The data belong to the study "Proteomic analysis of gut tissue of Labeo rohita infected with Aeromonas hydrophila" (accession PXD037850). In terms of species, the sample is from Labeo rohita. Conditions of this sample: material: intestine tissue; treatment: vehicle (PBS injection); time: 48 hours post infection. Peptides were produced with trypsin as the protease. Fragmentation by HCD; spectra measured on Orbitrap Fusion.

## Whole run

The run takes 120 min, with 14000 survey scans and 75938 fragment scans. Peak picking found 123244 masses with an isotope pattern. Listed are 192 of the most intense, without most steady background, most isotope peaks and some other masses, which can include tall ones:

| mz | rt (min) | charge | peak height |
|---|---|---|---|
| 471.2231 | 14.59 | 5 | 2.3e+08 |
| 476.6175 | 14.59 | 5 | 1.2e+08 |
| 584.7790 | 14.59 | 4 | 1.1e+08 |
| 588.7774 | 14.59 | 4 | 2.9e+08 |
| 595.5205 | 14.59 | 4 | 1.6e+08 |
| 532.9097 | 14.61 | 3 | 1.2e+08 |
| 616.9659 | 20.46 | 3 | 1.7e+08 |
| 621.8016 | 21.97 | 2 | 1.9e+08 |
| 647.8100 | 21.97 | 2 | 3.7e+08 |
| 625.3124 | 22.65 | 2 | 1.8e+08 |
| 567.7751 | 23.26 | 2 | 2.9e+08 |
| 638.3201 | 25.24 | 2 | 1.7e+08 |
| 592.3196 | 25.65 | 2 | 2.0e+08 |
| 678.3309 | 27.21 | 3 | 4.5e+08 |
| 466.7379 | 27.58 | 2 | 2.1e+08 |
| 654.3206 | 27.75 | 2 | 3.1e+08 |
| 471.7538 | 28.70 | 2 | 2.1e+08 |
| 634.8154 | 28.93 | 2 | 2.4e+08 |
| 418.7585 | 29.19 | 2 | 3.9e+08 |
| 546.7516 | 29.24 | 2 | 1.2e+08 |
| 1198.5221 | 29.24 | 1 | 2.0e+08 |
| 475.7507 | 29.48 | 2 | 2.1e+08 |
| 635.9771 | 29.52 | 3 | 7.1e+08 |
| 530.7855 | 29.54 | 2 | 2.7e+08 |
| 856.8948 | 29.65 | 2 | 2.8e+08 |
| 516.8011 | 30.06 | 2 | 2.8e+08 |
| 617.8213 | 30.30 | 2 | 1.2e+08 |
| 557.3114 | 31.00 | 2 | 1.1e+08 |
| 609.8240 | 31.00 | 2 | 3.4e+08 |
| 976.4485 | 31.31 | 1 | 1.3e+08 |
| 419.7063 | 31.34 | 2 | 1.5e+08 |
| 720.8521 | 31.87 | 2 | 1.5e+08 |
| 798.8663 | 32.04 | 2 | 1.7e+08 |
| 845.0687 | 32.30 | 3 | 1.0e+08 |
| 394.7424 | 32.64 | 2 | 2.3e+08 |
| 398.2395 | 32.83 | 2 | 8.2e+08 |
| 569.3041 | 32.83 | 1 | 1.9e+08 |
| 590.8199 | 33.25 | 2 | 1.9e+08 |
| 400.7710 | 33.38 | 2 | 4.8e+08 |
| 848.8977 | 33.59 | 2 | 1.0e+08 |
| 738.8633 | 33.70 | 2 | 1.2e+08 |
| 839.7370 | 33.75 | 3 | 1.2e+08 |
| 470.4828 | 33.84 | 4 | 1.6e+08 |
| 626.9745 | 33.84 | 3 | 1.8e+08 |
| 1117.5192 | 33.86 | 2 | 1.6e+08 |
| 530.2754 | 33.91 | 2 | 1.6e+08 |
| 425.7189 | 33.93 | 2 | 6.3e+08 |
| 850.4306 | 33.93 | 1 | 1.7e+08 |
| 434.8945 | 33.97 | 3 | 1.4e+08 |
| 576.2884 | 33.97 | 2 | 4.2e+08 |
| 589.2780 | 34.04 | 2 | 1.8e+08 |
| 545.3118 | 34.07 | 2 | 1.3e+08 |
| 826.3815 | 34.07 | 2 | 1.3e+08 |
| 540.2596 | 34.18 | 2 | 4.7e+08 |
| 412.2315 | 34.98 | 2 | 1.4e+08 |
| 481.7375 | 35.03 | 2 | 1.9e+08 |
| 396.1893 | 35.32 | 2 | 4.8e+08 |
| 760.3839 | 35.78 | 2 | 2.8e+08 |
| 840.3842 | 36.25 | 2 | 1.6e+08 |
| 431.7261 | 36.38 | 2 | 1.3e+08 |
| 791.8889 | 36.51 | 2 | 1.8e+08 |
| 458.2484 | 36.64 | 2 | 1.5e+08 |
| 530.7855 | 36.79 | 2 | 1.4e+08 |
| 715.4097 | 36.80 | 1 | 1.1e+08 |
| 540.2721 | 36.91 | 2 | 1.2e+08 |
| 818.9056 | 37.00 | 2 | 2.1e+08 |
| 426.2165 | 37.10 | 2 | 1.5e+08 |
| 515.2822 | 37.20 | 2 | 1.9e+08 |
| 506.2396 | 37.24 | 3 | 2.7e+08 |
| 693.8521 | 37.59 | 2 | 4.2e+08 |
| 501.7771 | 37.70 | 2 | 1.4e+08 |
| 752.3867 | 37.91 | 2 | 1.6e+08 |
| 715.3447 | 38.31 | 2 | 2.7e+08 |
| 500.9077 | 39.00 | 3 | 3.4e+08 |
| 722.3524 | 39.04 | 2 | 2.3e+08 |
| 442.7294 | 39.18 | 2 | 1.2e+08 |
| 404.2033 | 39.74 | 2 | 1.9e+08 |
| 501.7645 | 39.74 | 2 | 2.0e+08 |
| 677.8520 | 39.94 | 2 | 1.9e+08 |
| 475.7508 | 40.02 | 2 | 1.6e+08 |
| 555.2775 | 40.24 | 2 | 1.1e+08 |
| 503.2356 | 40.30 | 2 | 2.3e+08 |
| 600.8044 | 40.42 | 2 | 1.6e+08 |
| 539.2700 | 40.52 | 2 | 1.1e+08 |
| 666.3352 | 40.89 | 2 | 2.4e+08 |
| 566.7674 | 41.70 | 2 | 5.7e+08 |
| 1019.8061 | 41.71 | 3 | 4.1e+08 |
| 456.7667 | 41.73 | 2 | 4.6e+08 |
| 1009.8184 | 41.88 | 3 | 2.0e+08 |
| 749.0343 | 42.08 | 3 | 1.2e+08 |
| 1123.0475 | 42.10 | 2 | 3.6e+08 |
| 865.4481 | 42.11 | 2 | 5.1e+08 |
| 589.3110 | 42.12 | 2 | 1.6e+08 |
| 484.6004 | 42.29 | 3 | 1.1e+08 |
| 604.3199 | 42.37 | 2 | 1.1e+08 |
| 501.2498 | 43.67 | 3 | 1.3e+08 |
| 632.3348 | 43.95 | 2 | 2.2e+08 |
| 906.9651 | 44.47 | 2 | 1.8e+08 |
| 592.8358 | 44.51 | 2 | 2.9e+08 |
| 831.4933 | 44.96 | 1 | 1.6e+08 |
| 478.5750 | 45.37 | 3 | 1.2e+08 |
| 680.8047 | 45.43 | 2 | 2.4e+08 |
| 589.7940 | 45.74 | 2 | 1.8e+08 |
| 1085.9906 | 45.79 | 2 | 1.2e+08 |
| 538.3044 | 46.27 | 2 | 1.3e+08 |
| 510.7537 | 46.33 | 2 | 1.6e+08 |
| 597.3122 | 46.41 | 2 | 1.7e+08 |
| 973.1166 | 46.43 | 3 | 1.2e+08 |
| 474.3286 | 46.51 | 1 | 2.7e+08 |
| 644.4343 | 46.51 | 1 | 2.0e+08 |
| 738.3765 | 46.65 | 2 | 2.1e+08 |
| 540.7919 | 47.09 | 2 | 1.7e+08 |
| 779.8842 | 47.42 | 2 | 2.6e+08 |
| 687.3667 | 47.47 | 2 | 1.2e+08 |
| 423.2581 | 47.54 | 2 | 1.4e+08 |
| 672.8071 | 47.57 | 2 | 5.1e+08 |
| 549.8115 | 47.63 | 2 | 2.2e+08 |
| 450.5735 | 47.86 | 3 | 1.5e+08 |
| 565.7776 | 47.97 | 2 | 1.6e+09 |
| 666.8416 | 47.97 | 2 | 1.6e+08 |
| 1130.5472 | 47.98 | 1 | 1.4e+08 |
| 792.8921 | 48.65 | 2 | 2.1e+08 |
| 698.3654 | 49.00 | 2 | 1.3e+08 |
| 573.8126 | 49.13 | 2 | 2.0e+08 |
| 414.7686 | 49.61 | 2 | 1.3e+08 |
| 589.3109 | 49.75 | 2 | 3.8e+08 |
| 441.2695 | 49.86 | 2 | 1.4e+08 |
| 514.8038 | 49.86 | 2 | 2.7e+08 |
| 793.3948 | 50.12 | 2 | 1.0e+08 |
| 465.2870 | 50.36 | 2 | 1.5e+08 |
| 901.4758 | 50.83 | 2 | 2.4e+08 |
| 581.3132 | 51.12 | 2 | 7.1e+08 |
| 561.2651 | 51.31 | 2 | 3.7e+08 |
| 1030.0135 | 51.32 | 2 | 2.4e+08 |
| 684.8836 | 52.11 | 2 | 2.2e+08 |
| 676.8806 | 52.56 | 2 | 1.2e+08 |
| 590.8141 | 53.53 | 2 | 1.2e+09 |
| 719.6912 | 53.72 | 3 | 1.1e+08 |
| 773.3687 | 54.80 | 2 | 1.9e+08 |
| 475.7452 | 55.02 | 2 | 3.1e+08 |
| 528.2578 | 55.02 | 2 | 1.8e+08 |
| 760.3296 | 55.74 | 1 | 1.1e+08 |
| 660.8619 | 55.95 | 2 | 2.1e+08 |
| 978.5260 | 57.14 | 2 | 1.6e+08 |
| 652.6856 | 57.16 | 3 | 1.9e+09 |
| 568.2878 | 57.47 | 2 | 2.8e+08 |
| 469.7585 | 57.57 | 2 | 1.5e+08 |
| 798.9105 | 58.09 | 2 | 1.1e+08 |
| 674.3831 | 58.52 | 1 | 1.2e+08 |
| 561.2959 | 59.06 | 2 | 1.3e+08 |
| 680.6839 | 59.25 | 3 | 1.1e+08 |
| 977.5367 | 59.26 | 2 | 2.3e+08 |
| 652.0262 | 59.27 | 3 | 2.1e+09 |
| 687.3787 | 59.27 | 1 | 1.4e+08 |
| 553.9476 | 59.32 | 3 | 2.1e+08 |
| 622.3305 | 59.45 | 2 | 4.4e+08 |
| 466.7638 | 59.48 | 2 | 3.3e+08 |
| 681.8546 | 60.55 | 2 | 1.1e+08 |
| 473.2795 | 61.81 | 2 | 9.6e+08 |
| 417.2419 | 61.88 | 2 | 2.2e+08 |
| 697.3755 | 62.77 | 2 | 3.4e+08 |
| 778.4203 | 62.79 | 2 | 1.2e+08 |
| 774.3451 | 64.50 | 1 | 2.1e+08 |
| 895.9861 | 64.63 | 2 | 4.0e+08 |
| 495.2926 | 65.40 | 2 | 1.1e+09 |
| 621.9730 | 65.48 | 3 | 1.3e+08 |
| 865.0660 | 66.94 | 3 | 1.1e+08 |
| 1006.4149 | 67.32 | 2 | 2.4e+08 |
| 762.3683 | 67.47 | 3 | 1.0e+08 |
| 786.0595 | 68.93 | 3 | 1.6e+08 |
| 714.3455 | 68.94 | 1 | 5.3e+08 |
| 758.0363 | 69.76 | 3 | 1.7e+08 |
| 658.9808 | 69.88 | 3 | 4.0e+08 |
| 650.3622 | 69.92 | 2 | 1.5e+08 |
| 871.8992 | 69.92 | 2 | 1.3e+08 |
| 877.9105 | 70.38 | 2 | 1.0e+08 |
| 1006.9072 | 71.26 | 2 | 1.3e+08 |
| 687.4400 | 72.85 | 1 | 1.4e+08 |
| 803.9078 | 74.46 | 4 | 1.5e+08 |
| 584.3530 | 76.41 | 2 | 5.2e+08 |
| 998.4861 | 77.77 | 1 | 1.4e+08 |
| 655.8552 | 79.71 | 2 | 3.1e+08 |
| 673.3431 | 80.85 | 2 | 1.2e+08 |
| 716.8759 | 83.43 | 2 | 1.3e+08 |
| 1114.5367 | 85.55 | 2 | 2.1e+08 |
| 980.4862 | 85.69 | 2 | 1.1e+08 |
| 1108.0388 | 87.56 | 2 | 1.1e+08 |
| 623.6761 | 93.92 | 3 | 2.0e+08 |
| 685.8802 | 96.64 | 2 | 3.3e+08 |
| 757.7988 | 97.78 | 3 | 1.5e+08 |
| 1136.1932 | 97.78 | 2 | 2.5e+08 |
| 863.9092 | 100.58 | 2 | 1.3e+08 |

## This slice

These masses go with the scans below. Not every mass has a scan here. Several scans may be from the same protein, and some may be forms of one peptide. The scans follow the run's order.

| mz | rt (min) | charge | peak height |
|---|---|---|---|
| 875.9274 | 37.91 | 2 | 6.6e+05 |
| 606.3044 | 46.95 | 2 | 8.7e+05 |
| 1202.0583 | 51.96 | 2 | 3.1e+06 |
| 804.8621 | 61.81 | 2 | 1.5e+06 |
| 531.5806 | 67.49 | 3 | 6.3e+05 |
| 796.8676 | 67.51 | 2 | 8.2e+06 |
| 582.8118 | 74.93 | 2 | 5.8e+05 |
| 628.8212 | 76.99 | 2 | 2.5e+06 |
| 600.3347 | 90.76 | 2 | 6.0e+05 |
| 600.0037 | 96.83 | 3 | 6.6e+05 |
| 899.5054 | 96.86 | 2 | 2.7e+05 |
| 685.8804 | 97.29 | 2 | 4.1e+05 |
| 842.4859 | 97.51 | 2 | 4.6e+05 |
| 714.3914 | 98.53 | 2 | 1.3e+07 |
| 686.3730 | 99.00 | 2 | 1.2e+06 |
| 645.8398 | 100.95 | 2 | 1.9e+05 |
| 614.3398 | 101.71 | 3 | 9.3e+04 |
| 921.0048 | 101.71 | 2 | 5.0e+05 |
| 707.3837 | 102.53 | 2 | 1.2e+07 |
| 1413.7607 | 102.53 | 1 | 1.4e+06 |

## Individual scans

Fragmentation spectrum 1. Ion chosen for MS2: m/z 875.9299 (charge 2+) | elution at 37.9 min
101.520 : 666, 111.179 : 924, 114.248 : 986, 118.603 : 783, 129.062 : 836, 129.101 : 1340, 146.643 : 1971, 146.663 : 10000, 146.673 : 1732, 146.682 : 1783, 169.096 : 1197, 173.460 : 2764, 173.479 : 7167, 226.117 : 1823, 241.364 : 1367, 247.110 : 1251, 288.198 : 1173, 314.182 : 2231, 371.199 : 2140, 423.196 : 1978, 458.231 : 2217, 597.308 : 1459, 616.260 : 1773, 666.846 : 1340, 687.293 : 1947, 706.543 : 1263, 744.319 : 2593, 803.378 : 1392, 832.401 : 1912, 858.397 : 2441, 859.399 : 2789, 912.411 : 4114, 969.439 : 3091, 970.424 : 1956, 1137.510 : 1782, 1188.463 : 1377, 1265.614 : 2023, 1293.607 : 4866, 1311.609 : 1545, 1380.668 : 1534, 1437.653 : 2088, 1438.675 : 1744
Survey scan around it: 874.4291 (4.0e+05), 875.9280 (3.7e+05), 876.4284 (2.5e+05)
Peak assignments: no ion series assigned
Proposed peptide: unidentified

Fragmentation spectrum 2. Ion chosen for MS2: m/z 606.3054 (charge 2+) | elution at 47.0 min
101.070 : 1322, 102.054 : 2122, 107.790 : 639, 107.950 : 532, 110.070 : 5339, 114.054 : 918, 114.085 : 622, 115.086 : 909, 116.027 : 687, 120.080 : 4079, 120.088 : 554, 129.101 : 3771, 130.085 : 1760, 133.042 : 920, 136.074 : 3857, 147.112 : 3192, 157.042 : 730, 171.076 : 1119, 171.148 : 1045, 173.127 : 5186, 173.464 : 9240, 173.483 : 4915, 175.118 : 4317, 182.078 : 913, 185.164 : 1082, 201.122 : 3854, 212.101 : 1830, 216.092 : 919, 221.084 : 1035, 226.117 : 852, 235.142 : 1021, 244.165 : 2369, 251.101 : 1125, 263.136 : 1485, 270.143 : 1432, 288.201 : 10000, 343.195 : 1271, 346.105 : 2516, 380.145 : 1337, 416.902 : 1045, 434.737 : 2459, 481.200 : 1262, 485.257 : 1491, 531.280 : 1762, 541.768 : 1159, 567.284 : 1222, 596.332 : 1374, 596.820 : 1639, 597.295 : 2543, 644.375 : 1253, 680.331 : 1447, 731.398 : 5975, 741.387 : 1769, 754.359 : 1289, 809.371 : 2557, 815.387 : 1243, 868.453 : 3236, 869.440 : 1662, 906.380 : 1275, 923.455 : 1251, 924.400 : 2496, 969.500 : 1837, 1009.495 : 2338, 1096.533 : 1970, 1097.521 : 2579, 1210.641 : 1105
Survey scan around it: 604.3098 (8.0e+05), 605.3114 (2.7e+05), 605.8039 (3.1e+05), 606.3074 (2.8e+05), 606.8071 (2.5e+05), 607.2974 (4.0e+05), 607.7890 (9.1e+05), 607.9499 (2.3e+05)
Peak assignments: y1 +R at 175.12; y2 +L at 288.20; y4 +QD at 531.28; y5 +L at 644.38; y6 +S at 731.40; y7 +H at 868.45; y7++ at 434.74; y8 +T at 969.50; y8++ at 485.26; b1 +(+42.01)-A at 114.05; b4 +ETH at 481.20; b7 +SLQ at 809.37; b8 +D at 924.40; b8-H2O at 906.38; precursor-H2O++ at 597.30; Q immonium at 101.07; E immonium at 102.05; H immonium at 110.07
Proposed peptide: (+42.01)-AETHSLQDLR
Match probability: 99%
Source protein: R3H and coiled-coil domain-containing 1-like protein (ROHU_025679, A0A498MR57)

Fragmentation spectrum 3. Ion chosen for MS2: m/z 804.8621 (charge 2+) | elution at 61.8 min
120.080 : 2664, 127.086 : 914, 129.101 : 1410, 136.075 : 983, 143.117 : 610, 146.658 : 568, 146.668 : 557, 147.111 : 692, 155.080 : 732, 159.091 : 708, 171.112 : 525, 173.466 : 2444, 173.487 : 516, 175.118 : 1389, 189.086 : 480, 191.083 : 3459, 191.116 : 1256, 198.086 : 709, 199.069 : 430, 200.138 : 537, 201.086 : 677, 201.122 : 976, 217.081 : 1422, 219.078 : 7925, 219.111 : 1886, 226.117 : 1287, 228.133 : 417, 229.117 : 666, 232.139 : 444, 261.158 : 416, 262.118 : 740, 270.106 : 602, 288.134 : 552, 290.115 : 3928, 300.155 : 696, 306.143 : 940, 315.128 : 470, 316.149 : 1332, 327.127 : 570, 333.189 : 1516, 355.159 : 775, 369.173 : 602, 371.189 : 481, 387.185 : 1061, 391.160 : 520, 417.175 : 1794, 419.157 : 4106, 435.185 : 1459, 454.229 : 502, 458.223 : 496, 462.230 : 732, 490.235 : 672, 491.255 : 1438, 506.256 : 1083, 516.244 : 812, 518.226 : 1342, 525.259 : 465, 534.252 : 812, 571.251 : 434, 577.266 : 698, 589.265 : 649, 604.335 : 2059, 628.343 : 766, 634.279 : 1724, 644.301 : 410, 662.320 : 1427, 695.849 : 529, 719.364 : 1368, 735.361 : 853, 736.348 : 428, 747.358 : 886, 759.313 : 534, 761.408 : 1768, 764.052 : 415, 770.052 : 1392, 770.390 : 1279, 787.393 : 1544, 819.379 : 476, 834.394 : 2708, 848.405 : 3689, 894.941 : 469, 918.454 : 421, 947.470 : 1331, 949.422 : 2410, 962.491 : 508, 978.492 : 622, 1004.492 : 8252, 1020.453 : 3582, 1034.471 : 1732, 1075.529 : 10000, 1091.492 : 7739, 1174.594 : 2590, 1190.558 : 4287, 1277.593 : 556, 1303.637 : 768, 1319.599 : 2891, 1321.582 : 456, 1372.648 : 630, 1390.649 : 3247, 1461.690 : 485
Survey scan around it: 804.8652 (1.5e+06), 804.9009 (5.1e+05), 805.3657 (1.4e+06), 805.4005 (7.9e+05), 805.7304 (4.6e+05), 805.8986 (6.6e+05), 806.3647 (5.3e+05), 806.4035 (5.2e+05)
Peak assignments: y1 +K at 147.11; y2 +W at 333.19; y3 +E at 462.23; y4 +D at 577.27; y5 +G at 634.28; y6 +L at 747.36; y7 +S at 834.39; y8 +D at 949.42; y9 +A at 1020.45; y10 +A at 1091.49; y11 +V at 1190.56; y12 +E at 1319.60; y13 +A at 1390.65; y14 +A at 1461.69; b2 +M(+15.99)A at 219.08; b3 +A at 290.12; b4 +E at 419.16; b5 +V at 518.23; b6 +A at 589.27; y1-H2O at 129.10; y13-H2O at 1372.65; b2-CH4SO at 155.08; b3-CH4SO at 226.12; b4-CH4SO at 355.16; b5-CH4SO at 454.23; b6-H2O at 571.25; a2 at 191.08; a3 at 262.12; a4 at 391.16; int(AEV) at 300.16; int(DSL) at 316.15; int(AAEV) at 371.19; int(ADSL) at 387.19; W immonium at 159.09
Proposed peptide: M(+15.99)AAEVAADSLGDEWK
Match probability: 99%
Source protein: Small ribosomal subunit protein eS6 (ROHU_019264, A0A498NBX9)

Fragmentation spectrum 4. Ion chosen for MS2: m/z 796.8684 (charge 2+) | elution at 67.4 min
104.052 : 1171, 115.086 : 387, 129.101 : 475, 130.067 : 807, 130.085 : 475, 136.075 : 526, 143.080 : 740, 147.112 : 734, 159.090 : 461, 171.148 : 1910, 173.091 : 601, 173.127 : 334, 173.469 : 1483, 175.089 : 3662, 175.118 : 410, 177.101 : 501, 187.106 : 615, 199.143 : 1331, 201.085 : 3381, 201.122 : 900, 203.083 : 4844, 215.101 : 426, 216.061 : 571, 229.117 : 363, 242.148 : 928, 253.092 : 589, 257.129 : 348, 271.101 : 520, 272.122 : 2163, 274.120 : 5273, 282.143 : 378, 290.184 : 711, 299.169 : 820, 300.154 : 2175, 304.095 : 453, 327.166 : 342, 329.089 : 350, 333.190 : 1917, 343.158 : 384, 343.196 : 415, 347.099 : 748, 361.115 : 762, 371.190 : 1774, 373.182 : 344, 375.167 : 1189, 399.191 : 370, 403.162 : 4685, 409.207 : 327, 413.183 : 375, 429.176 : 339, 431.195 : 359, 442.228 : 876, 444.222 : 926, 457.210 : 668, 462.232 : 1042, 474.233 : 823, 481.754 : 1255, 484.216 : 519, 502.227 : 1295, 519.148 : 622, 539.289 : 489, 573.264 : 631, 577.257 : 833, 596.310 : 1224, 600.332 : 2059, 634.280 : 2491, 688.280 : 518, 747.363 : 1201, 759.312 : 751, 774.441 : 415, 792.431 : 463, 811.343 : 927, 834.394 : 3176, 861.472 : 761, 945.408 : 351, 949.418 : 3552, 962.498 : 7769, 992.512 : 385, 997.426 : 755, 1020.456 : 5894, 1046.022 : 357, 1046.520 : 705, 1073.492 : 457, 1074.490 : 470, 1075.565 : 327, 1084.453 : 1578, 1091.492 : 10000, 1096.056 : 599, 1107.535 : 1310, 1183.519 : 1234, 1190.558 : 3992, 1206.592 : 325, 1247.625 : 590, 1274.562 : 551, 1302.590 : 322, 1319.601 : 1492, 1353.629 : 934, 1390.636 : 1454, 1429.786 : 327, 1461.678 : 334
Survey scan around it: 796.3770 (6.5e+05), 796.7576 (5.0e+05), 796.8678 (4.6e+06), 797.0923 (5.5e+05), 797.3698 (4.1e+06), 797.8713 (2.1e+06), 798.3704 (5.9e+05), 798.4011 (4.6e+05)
Compared with scan 3, this peptide measures about 15.99 Da lighter. Shared peaks include that scan's y7, y8, y9, y10, y11, y12, y13 and y14. Moved by the same mass: that scan's b3 to 274.12, b4 to 403.16, b5 to 502.23, b6 to 573.26.
Peak assignments: y1 +K at 147.11; y2 +W at 333.19; y3 +E at 462.23; y4 +D at 577.26; y5 +G at 634.28; y6 +L at 747.36; y7 +S at 834.39; y8 +D at 949.42; y9 +A at 1020.46; y10 +A at 1091.49; y11 +V at 1190.56; y12 +E at 1319.60; y13 +A at 1390.64; y14 +A at 1461.68; b2 +MA at 203.08; b3 +A at 274.12; b4 +E at 403.16; b5 +V at 502.23; b6 +A at 573.26; y1-H2O at 129.10; y1-NH3 at 130.09; y3-H2O at 444.22; b5-H2O at 484.22; a2 at 175.09; a4 at 375.17; a5 at 474.23; int(AA-CO) at 115.09; int(AA) at 143.08; int(AE-CO) at 173.09; int(SL-CO) at 173.13; int(AE) at 201.09; int(SL) at 201.12; int(EV) at 229.12; int(VAA) at 242.15; int(AAE) at 272.12; int(AEV-H2O) at 282.14; int(AEV) at 300.15; int(AAEV) at 371.19; M immonium at 104.05; W immonium at 159.09
Proposed peptide: MAAEVAADSLGDEWK
Match probability: 99%
Source protein: Small ribosomal subunit protein eS6 (ROHU_019264, A0A498NBX9)

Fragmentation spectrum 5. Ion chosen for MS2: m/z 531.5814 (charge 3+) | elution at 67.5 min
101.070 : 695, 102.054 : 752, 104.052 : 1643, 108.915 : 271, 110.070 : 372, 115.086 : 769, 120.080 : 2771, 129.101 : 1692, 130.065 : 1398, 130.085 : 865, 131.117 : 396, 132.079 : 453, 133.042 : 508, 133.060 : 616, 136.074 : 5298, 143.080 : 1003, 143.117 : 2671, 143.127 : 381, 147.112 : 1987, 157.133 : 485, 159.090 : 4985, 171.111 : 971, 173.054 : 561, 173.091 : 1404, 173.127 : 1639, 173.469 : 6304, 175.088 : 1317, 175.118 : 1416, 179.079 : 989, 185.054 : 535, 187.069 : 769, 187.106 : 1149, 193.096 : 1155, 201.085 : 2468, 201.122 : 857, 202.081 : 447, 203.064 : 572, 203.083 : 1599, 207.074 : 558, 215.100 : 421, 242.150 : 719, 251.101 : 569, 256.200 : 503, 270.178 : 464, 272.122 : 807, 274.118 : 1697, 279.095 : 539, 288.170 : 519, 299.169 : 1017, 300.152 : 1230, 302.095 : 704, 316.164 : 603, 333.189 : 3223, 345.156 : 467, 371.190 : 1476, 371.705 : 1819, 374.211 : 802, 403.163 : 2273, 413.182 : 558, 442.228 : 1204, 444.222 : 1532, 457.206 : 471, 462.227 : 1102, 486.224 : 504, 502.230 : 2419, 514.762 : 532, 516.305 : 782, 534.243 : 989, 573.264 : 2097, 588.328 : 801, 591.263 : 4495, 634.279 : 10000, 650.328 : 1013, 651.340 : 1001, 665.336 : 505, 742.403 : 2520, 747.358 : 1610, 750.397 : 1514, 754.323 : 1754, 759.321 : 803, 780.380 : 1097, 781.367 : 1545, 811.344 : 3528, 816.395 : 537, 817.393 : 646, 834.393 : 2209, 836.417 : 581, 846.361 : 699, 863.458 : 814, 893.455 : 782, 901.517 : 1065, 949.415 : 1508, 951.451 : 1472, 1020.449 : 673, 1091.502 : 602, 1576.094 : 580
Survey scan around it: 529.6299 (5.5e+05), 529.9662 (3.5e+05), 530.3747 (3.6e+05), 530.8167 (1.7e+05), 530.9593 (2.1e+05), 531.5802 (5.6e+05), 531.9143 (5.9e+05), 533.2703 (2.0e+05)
Same neutral mass as scan 4, at another charge and at about the same time. The peaks in common include scan 4's y2, y3, y5, y6, y7, y8, y9 and y10.
Peak assignments: y1 +K at 147.11; y2 +W at 333.19; y3 +E at 462.23; y5 +GD at 634.28; y6 +L at 747.36; y7 +S at 834.39; y8 +D at 949.42; y9 +A at 1020.45; y10 +A at 1091.50; b2 +MA at 203.08; b3 +A at 274.12; b4 +E at 403.16; b5 +V at 502.23; b6 +A at 573.26; b8 +AD at 759.32; b9 +S at 846.36; y1-H2O at 129.10; y1-NH3 at 130.09; y2-NH3 at 316.16; y3-H2O at 444.22; y7-H2O at 816.40; a2 at 175.09; int(AAE) at 272.12; int(AEV) at 300.15; int(GDE) at 302.10; int(AAEV) at 371.19; E immonium at 102.05; M immonium at 104.05; W immonium at 159.09
Proposed peptide: MAAEVAADSLGDEWK
Match probability: 99%
Source protein: Small ribosomal subunit protein eS6 (ROHU_019264, A0A498NBX9)
Likely also present: LQGIVSWGYGC(+57.02)AQR/3 at m/z 532.27, with y1 at 175.12; b3 at 299.17; y3 at 374.21; y4 at 534.24; y5 at 591.26; y6 at 754.32; y7 at 811.34

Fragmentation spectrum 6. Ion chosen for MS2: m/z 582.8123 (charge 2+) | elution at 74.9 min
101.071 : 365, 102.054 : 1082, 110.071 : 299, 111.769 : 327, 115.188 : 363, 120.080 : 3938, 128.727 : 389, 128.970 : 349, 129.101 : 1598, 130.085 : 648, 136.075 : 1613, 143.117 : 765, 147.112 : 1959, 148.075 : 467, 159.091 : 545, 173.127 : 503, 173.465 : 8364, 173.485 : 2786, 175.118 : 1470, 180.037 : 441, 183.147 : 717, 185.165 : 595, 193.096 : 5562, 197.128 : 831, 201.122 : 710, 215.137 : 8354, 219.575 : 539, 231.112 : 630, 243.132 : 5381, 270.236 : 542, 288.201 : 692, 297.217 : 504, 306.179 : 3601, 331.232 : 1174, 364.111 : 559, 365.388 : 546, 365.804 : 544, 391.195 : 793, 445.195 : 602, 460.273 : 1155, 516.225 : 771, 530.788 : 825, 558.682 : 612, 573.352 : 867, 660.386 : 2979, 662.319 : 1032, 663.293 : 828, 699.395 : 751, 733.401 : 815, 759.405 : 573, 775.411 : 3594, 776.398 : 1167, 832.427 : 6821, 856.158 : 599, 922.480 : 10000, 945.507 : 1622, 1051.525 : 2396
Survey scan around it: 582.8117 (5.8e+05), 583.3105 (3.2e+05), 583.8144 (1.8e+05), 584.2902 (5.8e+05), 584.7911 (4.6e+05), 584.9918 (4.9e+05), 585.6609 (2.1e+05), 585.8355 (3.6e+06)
Peak assignments: y1 +K at 147.11; y3 +AL at 331.23; y4 +E at 460.27; y5 +L at 573.35; y6 +S at 660.39; y7 +D at 775.41; y8 +F at 922.48; y9 +E at 1051.53; b2 +LE at 243.13; y1-H2O at 129.10; y1-NH3 at 130.09; a2 at 215.14; int(SL-CO) at 173.13; int(SL) at 201.12; E immonium at 102.05; F immonium at 120.08
Proposed peptide: LEFDSLEALK
Match probability: 99%
Source protein: Anoctamin (ROHU_012529, A0A498LES5)

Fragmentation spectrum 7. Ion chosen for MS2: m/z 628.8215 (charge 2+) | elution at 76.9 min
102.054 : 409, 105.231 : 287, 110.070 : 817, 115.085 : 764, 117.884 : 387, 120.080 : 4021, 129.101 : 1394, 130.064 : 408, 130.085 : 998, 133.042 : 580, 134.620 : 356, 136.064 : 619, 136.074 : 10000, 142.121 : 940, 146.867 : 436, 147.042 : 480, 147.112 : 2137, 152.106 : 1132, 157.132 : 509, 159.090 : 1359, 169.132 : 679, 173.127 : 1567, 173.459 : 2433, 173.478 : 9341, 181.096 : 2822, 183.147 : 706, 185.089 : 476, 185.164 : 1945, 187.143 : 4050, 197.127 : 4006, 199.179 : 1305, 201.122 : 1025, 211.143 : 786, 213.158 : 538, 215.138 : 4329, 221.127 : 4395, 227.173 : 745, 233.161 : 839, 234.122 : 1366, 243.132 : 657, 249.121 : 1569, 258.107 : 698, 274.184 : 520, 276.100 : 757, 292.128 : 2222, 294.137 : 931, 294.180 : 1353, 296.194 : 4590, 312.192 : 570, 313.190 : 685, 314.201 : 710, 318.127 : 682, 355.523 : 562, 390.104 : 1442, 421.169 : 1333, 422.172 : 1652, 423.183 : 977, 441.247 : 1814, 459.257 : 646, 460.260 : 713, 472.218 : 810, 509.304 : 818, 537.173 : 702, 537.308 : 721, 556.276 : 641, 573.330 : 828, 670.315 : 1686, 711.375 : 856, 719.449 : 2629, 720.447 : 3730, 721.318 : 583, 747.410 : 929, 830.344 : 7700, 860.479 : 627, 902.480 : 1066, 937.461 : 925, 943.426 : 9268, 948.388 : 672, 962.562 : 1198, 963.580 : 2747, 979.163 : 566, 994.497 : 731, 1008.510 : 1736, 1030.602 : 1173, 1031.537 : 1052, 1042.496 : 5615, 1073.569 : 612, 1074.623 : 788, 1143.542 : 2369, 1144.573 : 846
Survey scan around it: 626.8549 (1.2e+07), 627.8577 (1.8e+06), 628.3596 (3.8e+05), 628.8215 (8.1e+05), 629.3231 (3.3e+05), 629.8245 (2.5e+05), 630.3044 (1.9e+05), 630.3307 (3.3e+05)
Peak assignments: y1 +K at 147.11; y2 +F at 294.18; y3 +F at 441.25; y4 +D at 556.28; y5 +N at 670.32; y6 +C(+57.02) at 830.34; y7 +L at 943.43; y7++ at 472.22; y8 +V at 1042.50; y9 +T at 1143.54; b2 +LT at 215.14; y1-H2O at 129.10; y1-NH3 at 130.09; b2-H2O at 197.13; b3-H2O at 296.19; a2 at 187.14; int(C(+57.02)ND) at 390.10; int(C(+57.02)NDF) at 537.17; F immonium at 120.08; C(cam) immonium at 133.04
Proposed peptide: LTVLC(+57.02)NDFFK
Match probability: 99%
Source protein: Ictacalcin (H4Q32_017649, A0ABQ8LXC8)

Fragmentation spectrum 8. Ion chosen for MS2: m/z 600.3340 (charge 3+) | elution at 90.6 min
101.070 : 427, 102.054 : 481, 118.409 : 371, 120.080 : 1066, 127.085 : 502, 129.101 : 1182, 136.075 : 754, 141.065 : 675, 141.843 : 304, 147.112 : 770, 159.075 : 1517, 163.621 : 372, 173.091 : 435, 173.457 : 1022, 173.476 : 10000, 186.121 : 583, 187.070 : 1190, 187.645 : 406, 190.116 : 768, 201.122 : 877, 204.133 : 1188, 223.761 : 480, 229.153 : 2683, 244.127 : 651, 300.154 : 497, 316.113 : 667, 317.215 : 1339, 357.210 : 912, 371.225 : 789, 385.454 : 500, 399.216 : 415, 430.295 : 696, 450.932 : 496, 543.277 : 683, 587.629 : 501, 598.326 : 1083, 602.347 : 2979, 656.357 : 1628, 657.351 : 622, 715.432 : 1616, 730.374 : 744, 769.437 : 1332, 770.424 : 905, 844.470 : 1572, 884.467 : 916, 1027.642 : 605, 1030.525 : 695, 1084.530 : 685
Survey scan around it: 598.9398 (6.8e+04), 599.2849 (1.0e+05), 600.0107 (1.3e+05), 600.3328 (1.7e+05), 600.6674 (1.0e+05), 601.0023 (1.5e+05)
Peak assignments: y1 +K at 147.11; y2 +G at 204.13; y3 +L at 317.22; y4 +I at 430.30; y6 +GD at 602.35; y7 +L at 715.43; y8 +E at 844.47; y10 +N(+0.98)A at 1030.53; b2 +GE at 187.07; b3 +L at 300.15; b5 +KD at 543.28; b6 +L at 656.36; b7 +L at 769.44; b8 +N(+0.98) at 884.47; b10 +AE at 1084.53; y1-H2O at 129.10; y2-H2O at 186.12; a2 at 159.08; int(N(+0.98)AE) at 316.11; int(LKD) at 357.21; int(ELK) at 371.23; E immonium at 102.05
Proposed peptide: GELKDLLN(+0.98)AELGDILGK
Match probability: 90%
Source protein: Ictacalcin (H4Q32_017649, A0ABQ8LXC8)

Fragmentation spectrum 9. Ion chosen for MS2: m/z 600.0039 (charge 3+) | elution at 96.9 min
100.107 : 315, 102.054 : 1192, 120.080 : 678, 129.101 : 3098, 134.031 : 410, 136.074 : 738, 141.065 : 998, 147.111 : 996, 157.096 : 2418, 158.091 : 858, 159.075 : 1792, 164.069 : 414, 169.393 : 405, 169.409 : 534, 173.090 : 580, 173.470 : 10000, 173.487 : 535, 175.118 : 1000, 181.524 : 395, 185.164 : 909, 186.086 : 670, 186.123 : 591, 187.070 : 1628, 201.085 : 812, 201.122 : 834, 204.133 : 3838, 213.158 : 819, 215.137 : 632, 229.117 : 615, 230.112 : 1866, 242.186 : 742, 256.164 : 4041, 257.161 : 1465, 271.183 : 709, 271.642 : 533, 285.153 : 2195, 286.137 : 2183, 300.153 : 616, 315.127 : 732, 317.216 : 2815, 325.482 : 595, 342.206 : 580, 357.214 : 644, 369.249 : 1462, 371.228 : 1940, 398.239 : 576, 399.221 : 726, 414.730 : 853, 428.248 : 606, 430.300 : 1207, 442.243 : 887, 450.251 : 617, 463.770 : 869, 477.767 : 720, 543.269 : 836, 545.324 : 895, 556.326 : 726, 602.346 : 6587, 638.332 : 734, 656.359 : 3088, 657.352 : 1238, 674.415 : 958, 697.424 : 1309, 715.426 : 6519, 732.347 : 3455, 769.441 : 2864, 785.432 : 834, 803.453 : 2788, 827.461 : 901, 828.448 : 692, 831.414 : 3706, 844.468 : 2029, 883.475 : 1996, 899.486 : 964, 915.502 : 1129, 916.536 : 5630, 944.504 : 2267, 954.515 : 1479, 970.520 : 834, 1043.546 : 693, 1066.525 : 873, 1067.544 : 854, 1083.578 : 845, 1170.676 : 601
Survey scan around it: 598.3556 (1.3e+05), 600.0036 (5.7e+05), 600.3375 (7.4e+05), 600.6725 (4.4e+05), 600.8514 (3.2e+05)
Relative to scan 8, this peptide measures about 0.99 Da lighter. The peaks in common include that scan's b7, y1, y2, y3, y4, y6, y7 and y8. Shifted by that mass: scan 8's b8 to 883.48.
Peak assignments: y1 +K at 147.11; y2 +G at 204.13; y3 +L at 317.22; y4 +I at 430.30; y5 +D at 545.32; y6 +G at 602.35; y7 +L at 715.43; y8 +E at 844.47; y9 +A at 915.50; b2 +GE at 187.07; b3 +L at 300.15; b4 +K at 428.25; b5 +D at 543.27; b6 +L at 656.36; b7 +L at 769.44; b8 +N at 883.48; b8++ at 442.24; b9 +A at 954.52; b9++ at 477.77; b10 +E at 1083.58; y1-H2O at 129.10; y2-H2O at 186.12; y7-H2O at 697.42; y8-NH3 at 827.46; b10-NH3 at 1066.53; a2 at 159.08; int(LGD) at 286.14; int(NAE) at 315.13; int(ELK) at 371.23; int(LGDI) at 399.22; E immonium at 102.05
Proposed peptide: GELKDLLNAELGDILGK
Match probability: 99%
Source protein: Ictacalcin (H4Q32_017649, A0ABQ8LXC8)

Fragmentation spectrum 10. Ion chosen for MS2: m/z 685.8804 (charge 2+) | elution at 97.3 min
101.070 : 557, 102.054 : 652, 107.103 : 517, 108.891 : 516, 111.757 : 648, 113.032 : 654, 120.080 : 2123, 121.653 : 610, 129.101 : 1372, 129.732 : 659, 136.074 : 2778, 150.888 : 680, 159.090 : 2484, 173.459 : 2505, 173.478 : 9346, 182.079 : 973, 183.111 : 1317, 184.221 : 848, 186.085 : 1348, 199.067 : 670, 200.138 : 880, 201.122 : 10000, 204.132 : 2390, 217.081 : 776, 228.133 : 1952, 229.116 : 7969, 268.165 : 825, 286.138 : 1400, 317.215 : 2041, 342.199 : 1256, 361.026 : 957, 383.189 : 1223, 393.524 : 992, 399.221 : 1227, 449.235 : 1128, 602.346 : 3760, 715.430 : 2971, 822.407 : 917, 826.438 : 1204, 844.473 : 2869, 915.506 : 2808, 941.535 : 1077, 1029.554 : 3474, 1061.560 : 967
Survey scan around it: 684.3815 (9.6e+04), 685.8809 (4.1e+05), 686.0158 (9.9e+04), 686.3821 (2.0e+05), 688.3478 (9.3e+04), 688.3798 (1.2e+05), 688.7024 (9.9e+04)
Against scan 9, the neutral mass is about 427.24 Da lighter. Shared peaks include scan 9's y2, y3, y6, y7, y8 and y9. Moved by the same mass: scan 9's b6 to 229.12 (b2 here), b7 to 342.20 (b3 here).
Peak assignments: y2 +GK at 204.13; y3 +L at 317.22; y6 +GDI at 602.35; y7 +L at 715.43; y8 +E at 844.47; y9 +A at 915.51; y10 +N at 1029.55; b2 +DL at 229.12; b3 +L at 342.20; y1-H2O at 129.10; a2 at 201.12; int(NA) at 186.09; int(LN-CO) at 200.14; int(LN) at 228.13; int(LGD) at 286.14; int(LGDI) at 399.22; E immonium at 102.05
Proposed peptide: DLLNAELGDILGK
Match probability: 99%
Source protein: Ictacalcin (H4Q32_017649, A0ABQ8LXC8)

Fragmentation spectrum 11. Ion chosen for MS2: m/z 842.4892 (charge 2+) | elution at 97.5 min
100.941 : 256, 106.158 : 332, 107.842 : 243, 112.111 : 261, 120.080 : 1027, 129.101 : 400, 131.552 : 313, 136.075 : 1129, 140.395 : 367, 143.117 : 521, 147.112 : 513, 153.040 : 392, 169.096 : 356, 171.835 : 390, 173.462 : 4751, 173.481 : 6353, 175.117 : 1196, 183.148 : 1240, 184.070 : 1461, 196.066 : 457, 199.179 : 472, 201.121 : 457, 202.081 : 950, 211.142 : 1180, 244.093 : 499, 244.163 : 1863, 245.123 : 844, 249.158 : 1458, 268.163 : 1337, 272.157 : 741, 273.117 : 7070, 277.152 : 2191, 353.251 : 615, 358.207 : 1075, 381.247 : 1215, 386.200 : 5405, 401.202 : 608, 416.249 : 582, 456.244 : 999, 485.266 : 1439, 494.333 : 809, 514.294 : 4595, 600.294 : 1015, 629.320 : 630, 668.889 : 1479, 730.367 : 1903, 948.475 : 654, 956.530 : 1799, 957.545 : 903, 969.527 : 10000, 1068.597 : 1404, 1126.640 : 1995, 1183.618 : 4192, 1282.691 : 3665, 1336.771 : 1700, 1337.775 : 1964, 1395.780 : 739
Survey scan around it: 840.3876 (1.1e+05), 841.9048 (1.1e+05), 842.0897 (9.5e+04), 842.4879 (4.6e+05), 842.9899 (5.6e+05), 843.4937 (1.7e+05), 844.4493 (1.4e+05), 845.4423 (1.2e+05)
Peak assignments: y1 +R at 175.12; y4 +PIE at 514.29; y5 +D at 629.32; y6 +T at 730.37; y8 +LL at 956.53; y10 +GL at 1126.64; y12 +PL at 1336.77; y12++ at 668.89; b2 +IY at 277.15; a2 at 249.16; int(PLG) at 268.16; int(PLGL) at 381.25; int(PLGLL) at 494.33; Y immonium at 136.08; y12 isotope at 1337.78
Proposed peptide: IYAPLGLLLTDPIER
Match probability: 99%
Source protein: R3H and coiled-coil domain-containing 1-like protein (ROHU_025679, A0A498MR57)

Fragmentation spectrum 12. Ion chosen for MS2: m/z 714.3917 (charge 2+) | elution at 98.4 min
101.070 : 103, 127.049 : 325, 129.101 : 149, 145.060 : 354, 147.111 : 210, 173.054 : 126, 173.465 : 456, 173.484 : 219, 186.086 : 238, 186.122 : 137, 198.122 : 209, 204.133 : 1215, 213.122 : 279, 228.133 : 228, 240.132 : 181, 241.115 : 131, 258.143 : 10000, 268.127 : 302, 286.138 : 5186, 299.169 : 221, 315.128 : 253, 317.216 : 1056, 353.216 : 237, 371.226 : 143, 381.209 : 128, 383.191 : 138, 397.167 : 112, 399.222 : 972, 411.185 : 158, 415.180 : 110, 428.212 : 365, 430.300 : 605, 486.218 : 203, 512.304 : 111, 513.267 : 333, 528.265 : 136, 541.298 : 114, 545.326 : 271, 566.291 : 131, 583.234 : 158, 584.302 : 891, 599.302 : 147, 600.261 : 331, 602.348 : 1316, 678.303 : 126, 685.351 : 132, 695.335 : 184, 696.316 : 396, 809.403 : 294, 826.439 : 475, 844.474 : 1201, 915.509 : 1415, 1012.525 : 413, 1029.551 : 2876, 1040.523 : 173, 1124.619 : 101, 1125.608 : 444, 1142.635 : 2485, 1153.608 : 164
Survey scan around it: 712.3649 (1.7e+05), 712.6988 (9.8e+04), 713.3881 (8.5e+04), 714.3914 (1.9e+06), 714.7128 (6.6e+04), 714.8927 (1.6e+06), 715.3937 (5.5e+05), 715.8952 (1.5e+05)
Peak assignments: y1 +K at 147.11; y2 +G at 204.13; y3 +L at 317.22; y4 +I at 430.30; y5 +D at 545.33; y6 +G at 602.35; y8 +EL at 844.47; y9 +A at 915.51; y10 +N at 1029.55; y11 +L at 1142.64; b1 +(+57.02)-D at 173.05; b2 +L at 286.14; b3 +L at 399.22; b4 +N at 513.27; b5 +A at 584.30; y1-H2O at 129.10; y2-H2O at 186.12; y10-NH3 at 1012.53; y11-H2O at 1124.62; y11-NH3 at 1125.61; b2-H2O at 268.13; b3-H2O at 381.21; b5-H2O at 566.29; b6-H2O at 695.34; b6-NH3 at 696.32; b7-NH3 at 809.40; a1 at 145.06; a2 at 258.14; a3 at 371.23; int(NA) at 186.09; int(LN) at 228.13; int(LNA) at 299.17; int(NAE) at 315.13; int(ELGD) at 415.18; int(LNAE) at 428.21
Proposed peptide: (+57.02)-DLLNAELGDILGK
Match probability: 45%
Other candidates: D(+57.02)LLNAELGDILGK (confidence 40%)
Source protein: Ictacalcin (H4Q32_017649, A0ABQ8LXC8)

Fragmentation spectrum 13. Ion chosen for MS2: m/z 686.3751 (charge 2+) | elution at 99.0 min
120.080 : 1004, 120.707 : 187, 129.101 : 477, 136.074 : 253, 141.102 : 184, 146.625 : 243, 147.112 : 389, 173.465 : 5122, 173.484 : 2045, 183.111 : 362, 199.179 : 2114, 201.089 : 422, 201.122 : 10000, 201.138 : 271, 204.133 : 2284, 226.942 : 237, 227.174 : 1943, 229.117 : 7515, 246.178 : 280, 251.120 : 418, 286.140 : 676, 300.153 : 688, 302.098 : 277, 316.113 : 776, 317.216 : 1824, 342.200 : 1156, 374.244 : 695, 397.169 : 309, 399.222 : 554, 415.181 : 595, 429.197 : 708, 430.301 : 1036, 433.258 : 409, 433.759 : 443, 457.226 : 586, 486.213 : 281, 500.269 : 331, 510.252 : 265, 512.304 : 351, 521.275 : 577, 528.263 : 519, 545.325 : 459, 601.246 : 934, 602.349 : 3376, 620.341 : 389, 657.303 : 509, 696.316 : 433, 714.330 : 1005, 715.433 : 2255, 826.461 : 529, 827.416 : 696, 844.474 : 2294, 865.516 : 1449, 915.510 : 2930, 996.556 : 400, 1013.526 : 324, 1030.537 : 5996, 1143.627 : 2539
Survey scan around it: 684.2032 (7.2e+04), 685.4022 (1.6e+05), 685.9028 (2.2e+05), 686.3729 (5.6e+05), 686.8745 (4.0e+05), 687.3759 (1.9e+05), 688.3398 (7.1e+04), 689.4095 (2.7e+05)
Relative to scan 10, this peptide measures about 0.99 Da heavier. Shared peaks include scan 10's b2, b3, y2, y3, y6, y7, y8 and y9. Moved by the same mass: that scan's y10 to 1030.54.
Peak assignments: y1 +K at 147.11; y2 +G at 204.13; y3 +L at 317.22; y4 +I at 430.30; y5 +D at 545.33; y6 +G at 602.35; y7 +L at 715.43; y8 +E at 844.47; y9 +A at 915.51; y10 +N(+0.98) at 1030.54; y11 +L at 1143.63; b2 +DL at 229.12; b3 +L at 342.20; b4 +N(+0.98) at 457.23; b5 +A at 528.26; b6 +E at 657.30; b8 +LG at 827.42; y1-H2O at 129.10; y8-H2O at 826.46; y12-NH3++ at 620.34; b5-H2O at 510.25; a2 at 201.12; a5 at 500.27; int(LL-CO) at 199.18; int(LL) at 227.17; int(LGD) at 286.14; int(LN(+0.98)A) at 300.15; int(N(+0.98)AE) at 316.11; int(LGDI) at 399.22; int(ELGD) at 415.18; int(LN(+0.98)AE) at 429.20
Proposed peptide: DLLN(+0.98)AELGDILGK
Match probability: 99%
Source protein: Ictacalcin (H4Q32_017649, A0ABQ8LXC8)

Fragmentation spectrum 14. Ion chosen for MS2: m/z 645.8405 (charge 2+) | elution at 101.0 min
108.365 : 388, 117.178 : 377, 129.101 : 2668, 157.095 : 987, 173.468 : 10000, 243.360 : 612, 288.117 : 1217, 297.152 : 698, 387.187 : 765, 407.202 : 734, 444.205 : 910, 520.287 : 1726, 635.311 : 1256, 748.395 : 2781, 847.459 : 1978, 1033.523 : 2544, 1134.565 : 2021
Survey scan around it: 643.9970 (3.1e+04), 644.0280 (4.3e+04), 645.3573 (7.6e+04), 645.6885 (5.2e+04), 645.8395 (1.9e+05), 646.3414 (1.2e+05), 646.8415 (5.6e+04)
Peak assignments: y3 +MEK at 407.20; y4 +L at 520.29; y5 +D at 635.31; y8 +ELR at 1033.52; b3 +EKE at 387.19
Proposed peptide: EKELRDLMEK
Match probability: 85%
Source protein: Ras association domain-containing 10-like protein (ROHU_026685, A0A498MKW3)

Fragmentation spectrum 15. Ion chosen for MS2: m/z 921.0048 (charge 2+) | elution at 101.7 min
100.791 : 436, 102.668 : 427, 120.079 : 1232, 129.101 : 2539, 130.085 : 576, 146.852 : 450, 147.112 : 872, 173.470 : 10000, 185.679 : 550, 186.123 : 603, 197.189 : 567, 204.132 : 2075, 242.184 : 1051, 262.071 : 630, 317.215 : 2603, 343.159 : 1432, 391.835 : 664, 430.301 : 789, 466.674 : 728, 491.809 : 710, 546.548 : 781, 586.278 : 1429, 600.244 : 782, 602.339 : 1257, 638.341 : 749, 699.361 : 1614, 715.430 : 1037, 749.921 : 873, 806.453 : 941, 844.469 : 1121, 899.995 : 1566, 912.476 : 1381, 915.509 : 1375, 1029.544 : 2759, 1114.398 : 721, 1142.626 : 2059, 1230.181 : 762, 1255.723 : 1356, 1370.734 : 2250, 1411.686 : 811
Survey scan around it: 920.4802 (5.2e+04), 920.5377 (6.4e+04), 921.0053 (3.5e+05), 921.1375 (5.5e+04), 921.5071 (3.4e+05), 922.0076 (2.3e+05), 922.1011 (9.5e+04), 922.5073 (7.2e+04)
Against scan 9, this peptide measures about 43.01 Da heavier. Recurring here: scan 9's y1, y2, y3, y4, y6, y7, y8 and y9. Shifted by that mass: scan 9's b3 to 343.16, b5 to 586.28, b6 to 699.36.
Peak assignments: y1 +K at 147.11; y2 +G at 204.13; y3 +L at 317.22; y4 +I at 430.30; y6 +GD at 602.34; y7 +L at 715.43; y8 +E at 844.47; y9 +A at 915.51; y10 +N at 1029.54; y11 +L at 1142.63; y12 +L at 1255.72; y13 +D at 1370.73; y14++ +K at 749.92; y15++ +L at 806.45; b3 +(+43.01)-GEL at 343.16; b5 +KD at 586.28; b6 +L at 699.36; b13 at 1411.69; y1-H2O at 129.10; y1-NH3 at 130.09; y2-H2O at 186.12; precursor-NH3++ at 912.48; int(LK) at 242.18
Proposed peptide: (+43.01)-GELKDLLNAELGDILGK
Match probability: 90%
Source protein: Ictacalcin (H4Q32_017649, A0ABQ8LXC8)

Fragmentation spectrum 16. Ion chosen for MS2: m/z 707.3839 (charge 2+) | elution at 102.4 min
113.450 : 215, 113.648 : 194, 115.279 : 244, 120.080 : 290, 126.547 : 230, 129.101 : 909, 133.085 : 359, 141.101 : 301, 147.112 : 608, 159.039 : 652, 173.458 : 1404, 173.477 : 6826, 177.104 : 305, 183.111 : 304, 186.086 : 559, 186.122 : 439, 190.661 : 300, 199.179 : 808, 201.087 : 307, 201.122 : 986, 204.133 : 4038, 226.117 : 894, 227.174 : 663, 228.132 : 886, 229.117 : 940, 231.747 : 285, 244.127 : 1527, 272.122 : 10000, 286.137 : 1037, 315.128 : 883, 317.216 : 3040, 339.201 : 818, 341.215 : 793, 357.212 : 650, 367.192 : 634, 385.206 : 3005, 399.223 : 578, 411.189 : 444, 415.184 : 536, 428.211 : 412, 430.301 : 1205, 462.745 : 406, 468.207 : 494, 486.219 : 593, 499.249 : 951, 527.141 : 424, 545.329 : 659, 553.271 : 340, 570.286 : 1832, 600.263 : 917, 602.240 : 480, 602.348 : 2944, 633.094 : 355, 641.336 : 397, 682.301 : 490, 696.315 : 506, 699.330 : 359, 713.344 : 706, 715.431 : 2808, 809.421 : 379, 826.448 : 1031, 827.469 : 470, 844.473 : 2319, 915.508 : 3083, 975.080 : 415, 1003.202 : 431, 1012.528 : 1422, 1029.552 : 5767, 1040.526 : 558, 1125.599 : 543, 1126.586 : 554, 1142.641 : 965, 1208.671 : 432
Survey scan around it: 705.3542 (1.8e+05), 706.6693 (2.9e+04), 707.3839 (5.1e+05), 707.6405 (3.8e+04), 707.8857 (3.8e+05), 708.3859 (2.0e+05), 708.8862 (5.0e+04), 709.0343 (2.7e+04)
Against scan 10, this peptide measures about 43.01 Da heavier. Recurring here: scan 10's y2, y3, y6, y7, y8, y9 and y10. Shifted by that mass: scan 10's b2 to 272.12, b3 to 385.21.
Peak assignments: y1 +K at 147.11; y2 +G at 204.13; y3 +L at 317.22; y4 +I at 430.30; y5 +D at 545.33; y6 +G at 602.35; y7 +L at 715.43; y8 +E at 844.47; y9 +A at 915.51; y10 +N at 1029.55; y11 +L at 1142.64; b1 +(+43.01)-D at 159.04; b2 +L at 272.12; b3 +L at 385.21; b4 +N at 499.25; b5 +A at 570.29; b6 +E at 699.33; y1-H2O at 129.10; y2-H2O at 186.12; y10-NH3 at 1012.53; y11-NH3 at 1125.60; b3-H2O at 367.19; b6-NH3 at 682.30; a2 at 244.13; a3 at 357.21; int(NA) at 186.09; int(LL-CO) at 199.18; int(AE) at 201.09; int(DI-CO) at 201.12; int(LL) at 227.17; int(LN) at 228.13; int(DI) at 229.12; int(LGD) at 286.14; int(NAE) at 315.13; int(LLN) at 341.22; int(LGDI) at 399.22; int(LNAE) at 428.21
Proposed peptide: (+43.01)-DLLNAELGDILGK
Match probability: 85%
Source protein: Ictacalcin (H4Q32_017649, A0ABQ8LXC8)

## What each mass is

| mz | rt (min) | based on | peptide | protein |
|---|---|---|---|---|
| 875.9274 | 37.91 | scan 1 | unknown | - |
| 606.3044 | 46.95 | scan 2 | (+42.01)-AETHSLQDLR | R3H and coiled-coil domain-containing 1-like protein (A0A498MR57) |
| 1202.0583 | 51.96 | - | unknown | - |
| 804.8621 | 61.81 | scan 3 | M(+15.99)AAEVAADSLGDEWK | Small ribosomal subunit protein eS6 (A0A498NBX9) |
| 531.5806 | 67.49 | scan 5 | MAAEVAADSLGDEWK | Small ribosomal subunit protein eS6 (A0A498NBX9) |
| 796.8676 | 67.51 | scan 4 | MAAEVAADSLGDEWK | Small ribosomal subunit protein eS6 (A0A498NBX9) |
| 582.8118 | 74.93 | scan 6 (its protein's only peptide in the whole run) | LEFDSLEALK | Anoctamin (A0A498LES5) (rests on one peptide) |
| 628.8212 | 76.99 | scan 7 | LTVLC(+57.02)NDFFK | Ictacalcin (A0ABQ8LXC8) |
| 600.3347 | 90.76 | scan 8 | GELKDLLN(+0.98)AELGDILGK | Ictacalcin (A0ABQ8LXC8) |
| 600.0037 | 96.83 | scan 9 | GELKDLLNAELGDILGK | Ictacalcin (A0ABQ8LXC8) |
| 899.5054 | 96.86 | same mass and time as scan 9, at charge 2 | GELKDLLNAELGDILGK | Ictacalcin (A0ABQ8LXC8) |
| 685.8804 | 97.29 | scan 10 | DLLNAELGDILGK | Ictacalcin (A0ABQ8LXC8) |
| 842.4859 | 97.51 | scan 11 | IYAPLGLLLTDPIER | R3H and coiled-coil domain-containing 1-like protein (A0A498MR57) |
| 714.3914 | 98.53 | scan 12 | (+57.02)-DLLNAELGDILGK (site uncertain) | Ictacalcin (A0ABQ8LXC8) |
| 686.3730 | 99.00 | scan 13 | DLLN(+0.98)AELGDILGK | Ictacalcin (A0ABQ8LXC8) |
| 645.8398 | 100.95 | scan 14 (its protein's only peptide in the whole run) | EKELRDLMEK | Ras association domain-containing 10-like protein (A0A498MKW3) (rests on one peptide) |
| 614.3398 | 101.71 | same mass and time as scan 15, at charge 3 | (+43.01)-GELKDLLNAELGDILGK | Ictacalcin (A0ABQ8LXC8) |
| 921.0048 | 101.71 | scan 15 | (+43.01)-GELKDLLNAELGDILGK | Ictacalcin (A0ABQ8LXC8) |
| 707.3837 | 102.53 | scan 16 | (+43.01)-DLLNAELGDILGK | Ictacalcin (A0ABQ8LXC8) |
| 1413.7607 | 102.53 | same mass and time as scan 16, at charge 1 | (+43.01)-DLLNAELGDILGK | Ictacalcin (A0ABQ8LXC8) |

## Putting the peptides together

- Scans 2 and 11: 2 peptides of R3H and coiled-coil domain-containing 1-like protein (ROHU_025679, A0A498MR57). These scans cover residues 2-11 and 111-125 of its 522 residues.
- Scans 7, 8, 9, 10, 12, 13, 15 and 16: 3 peptides of Ictacalcin (H4Q32_017649, A0ABQ8LXC8). These scans cover residues 152-168 and 202-211 of its 212 residues.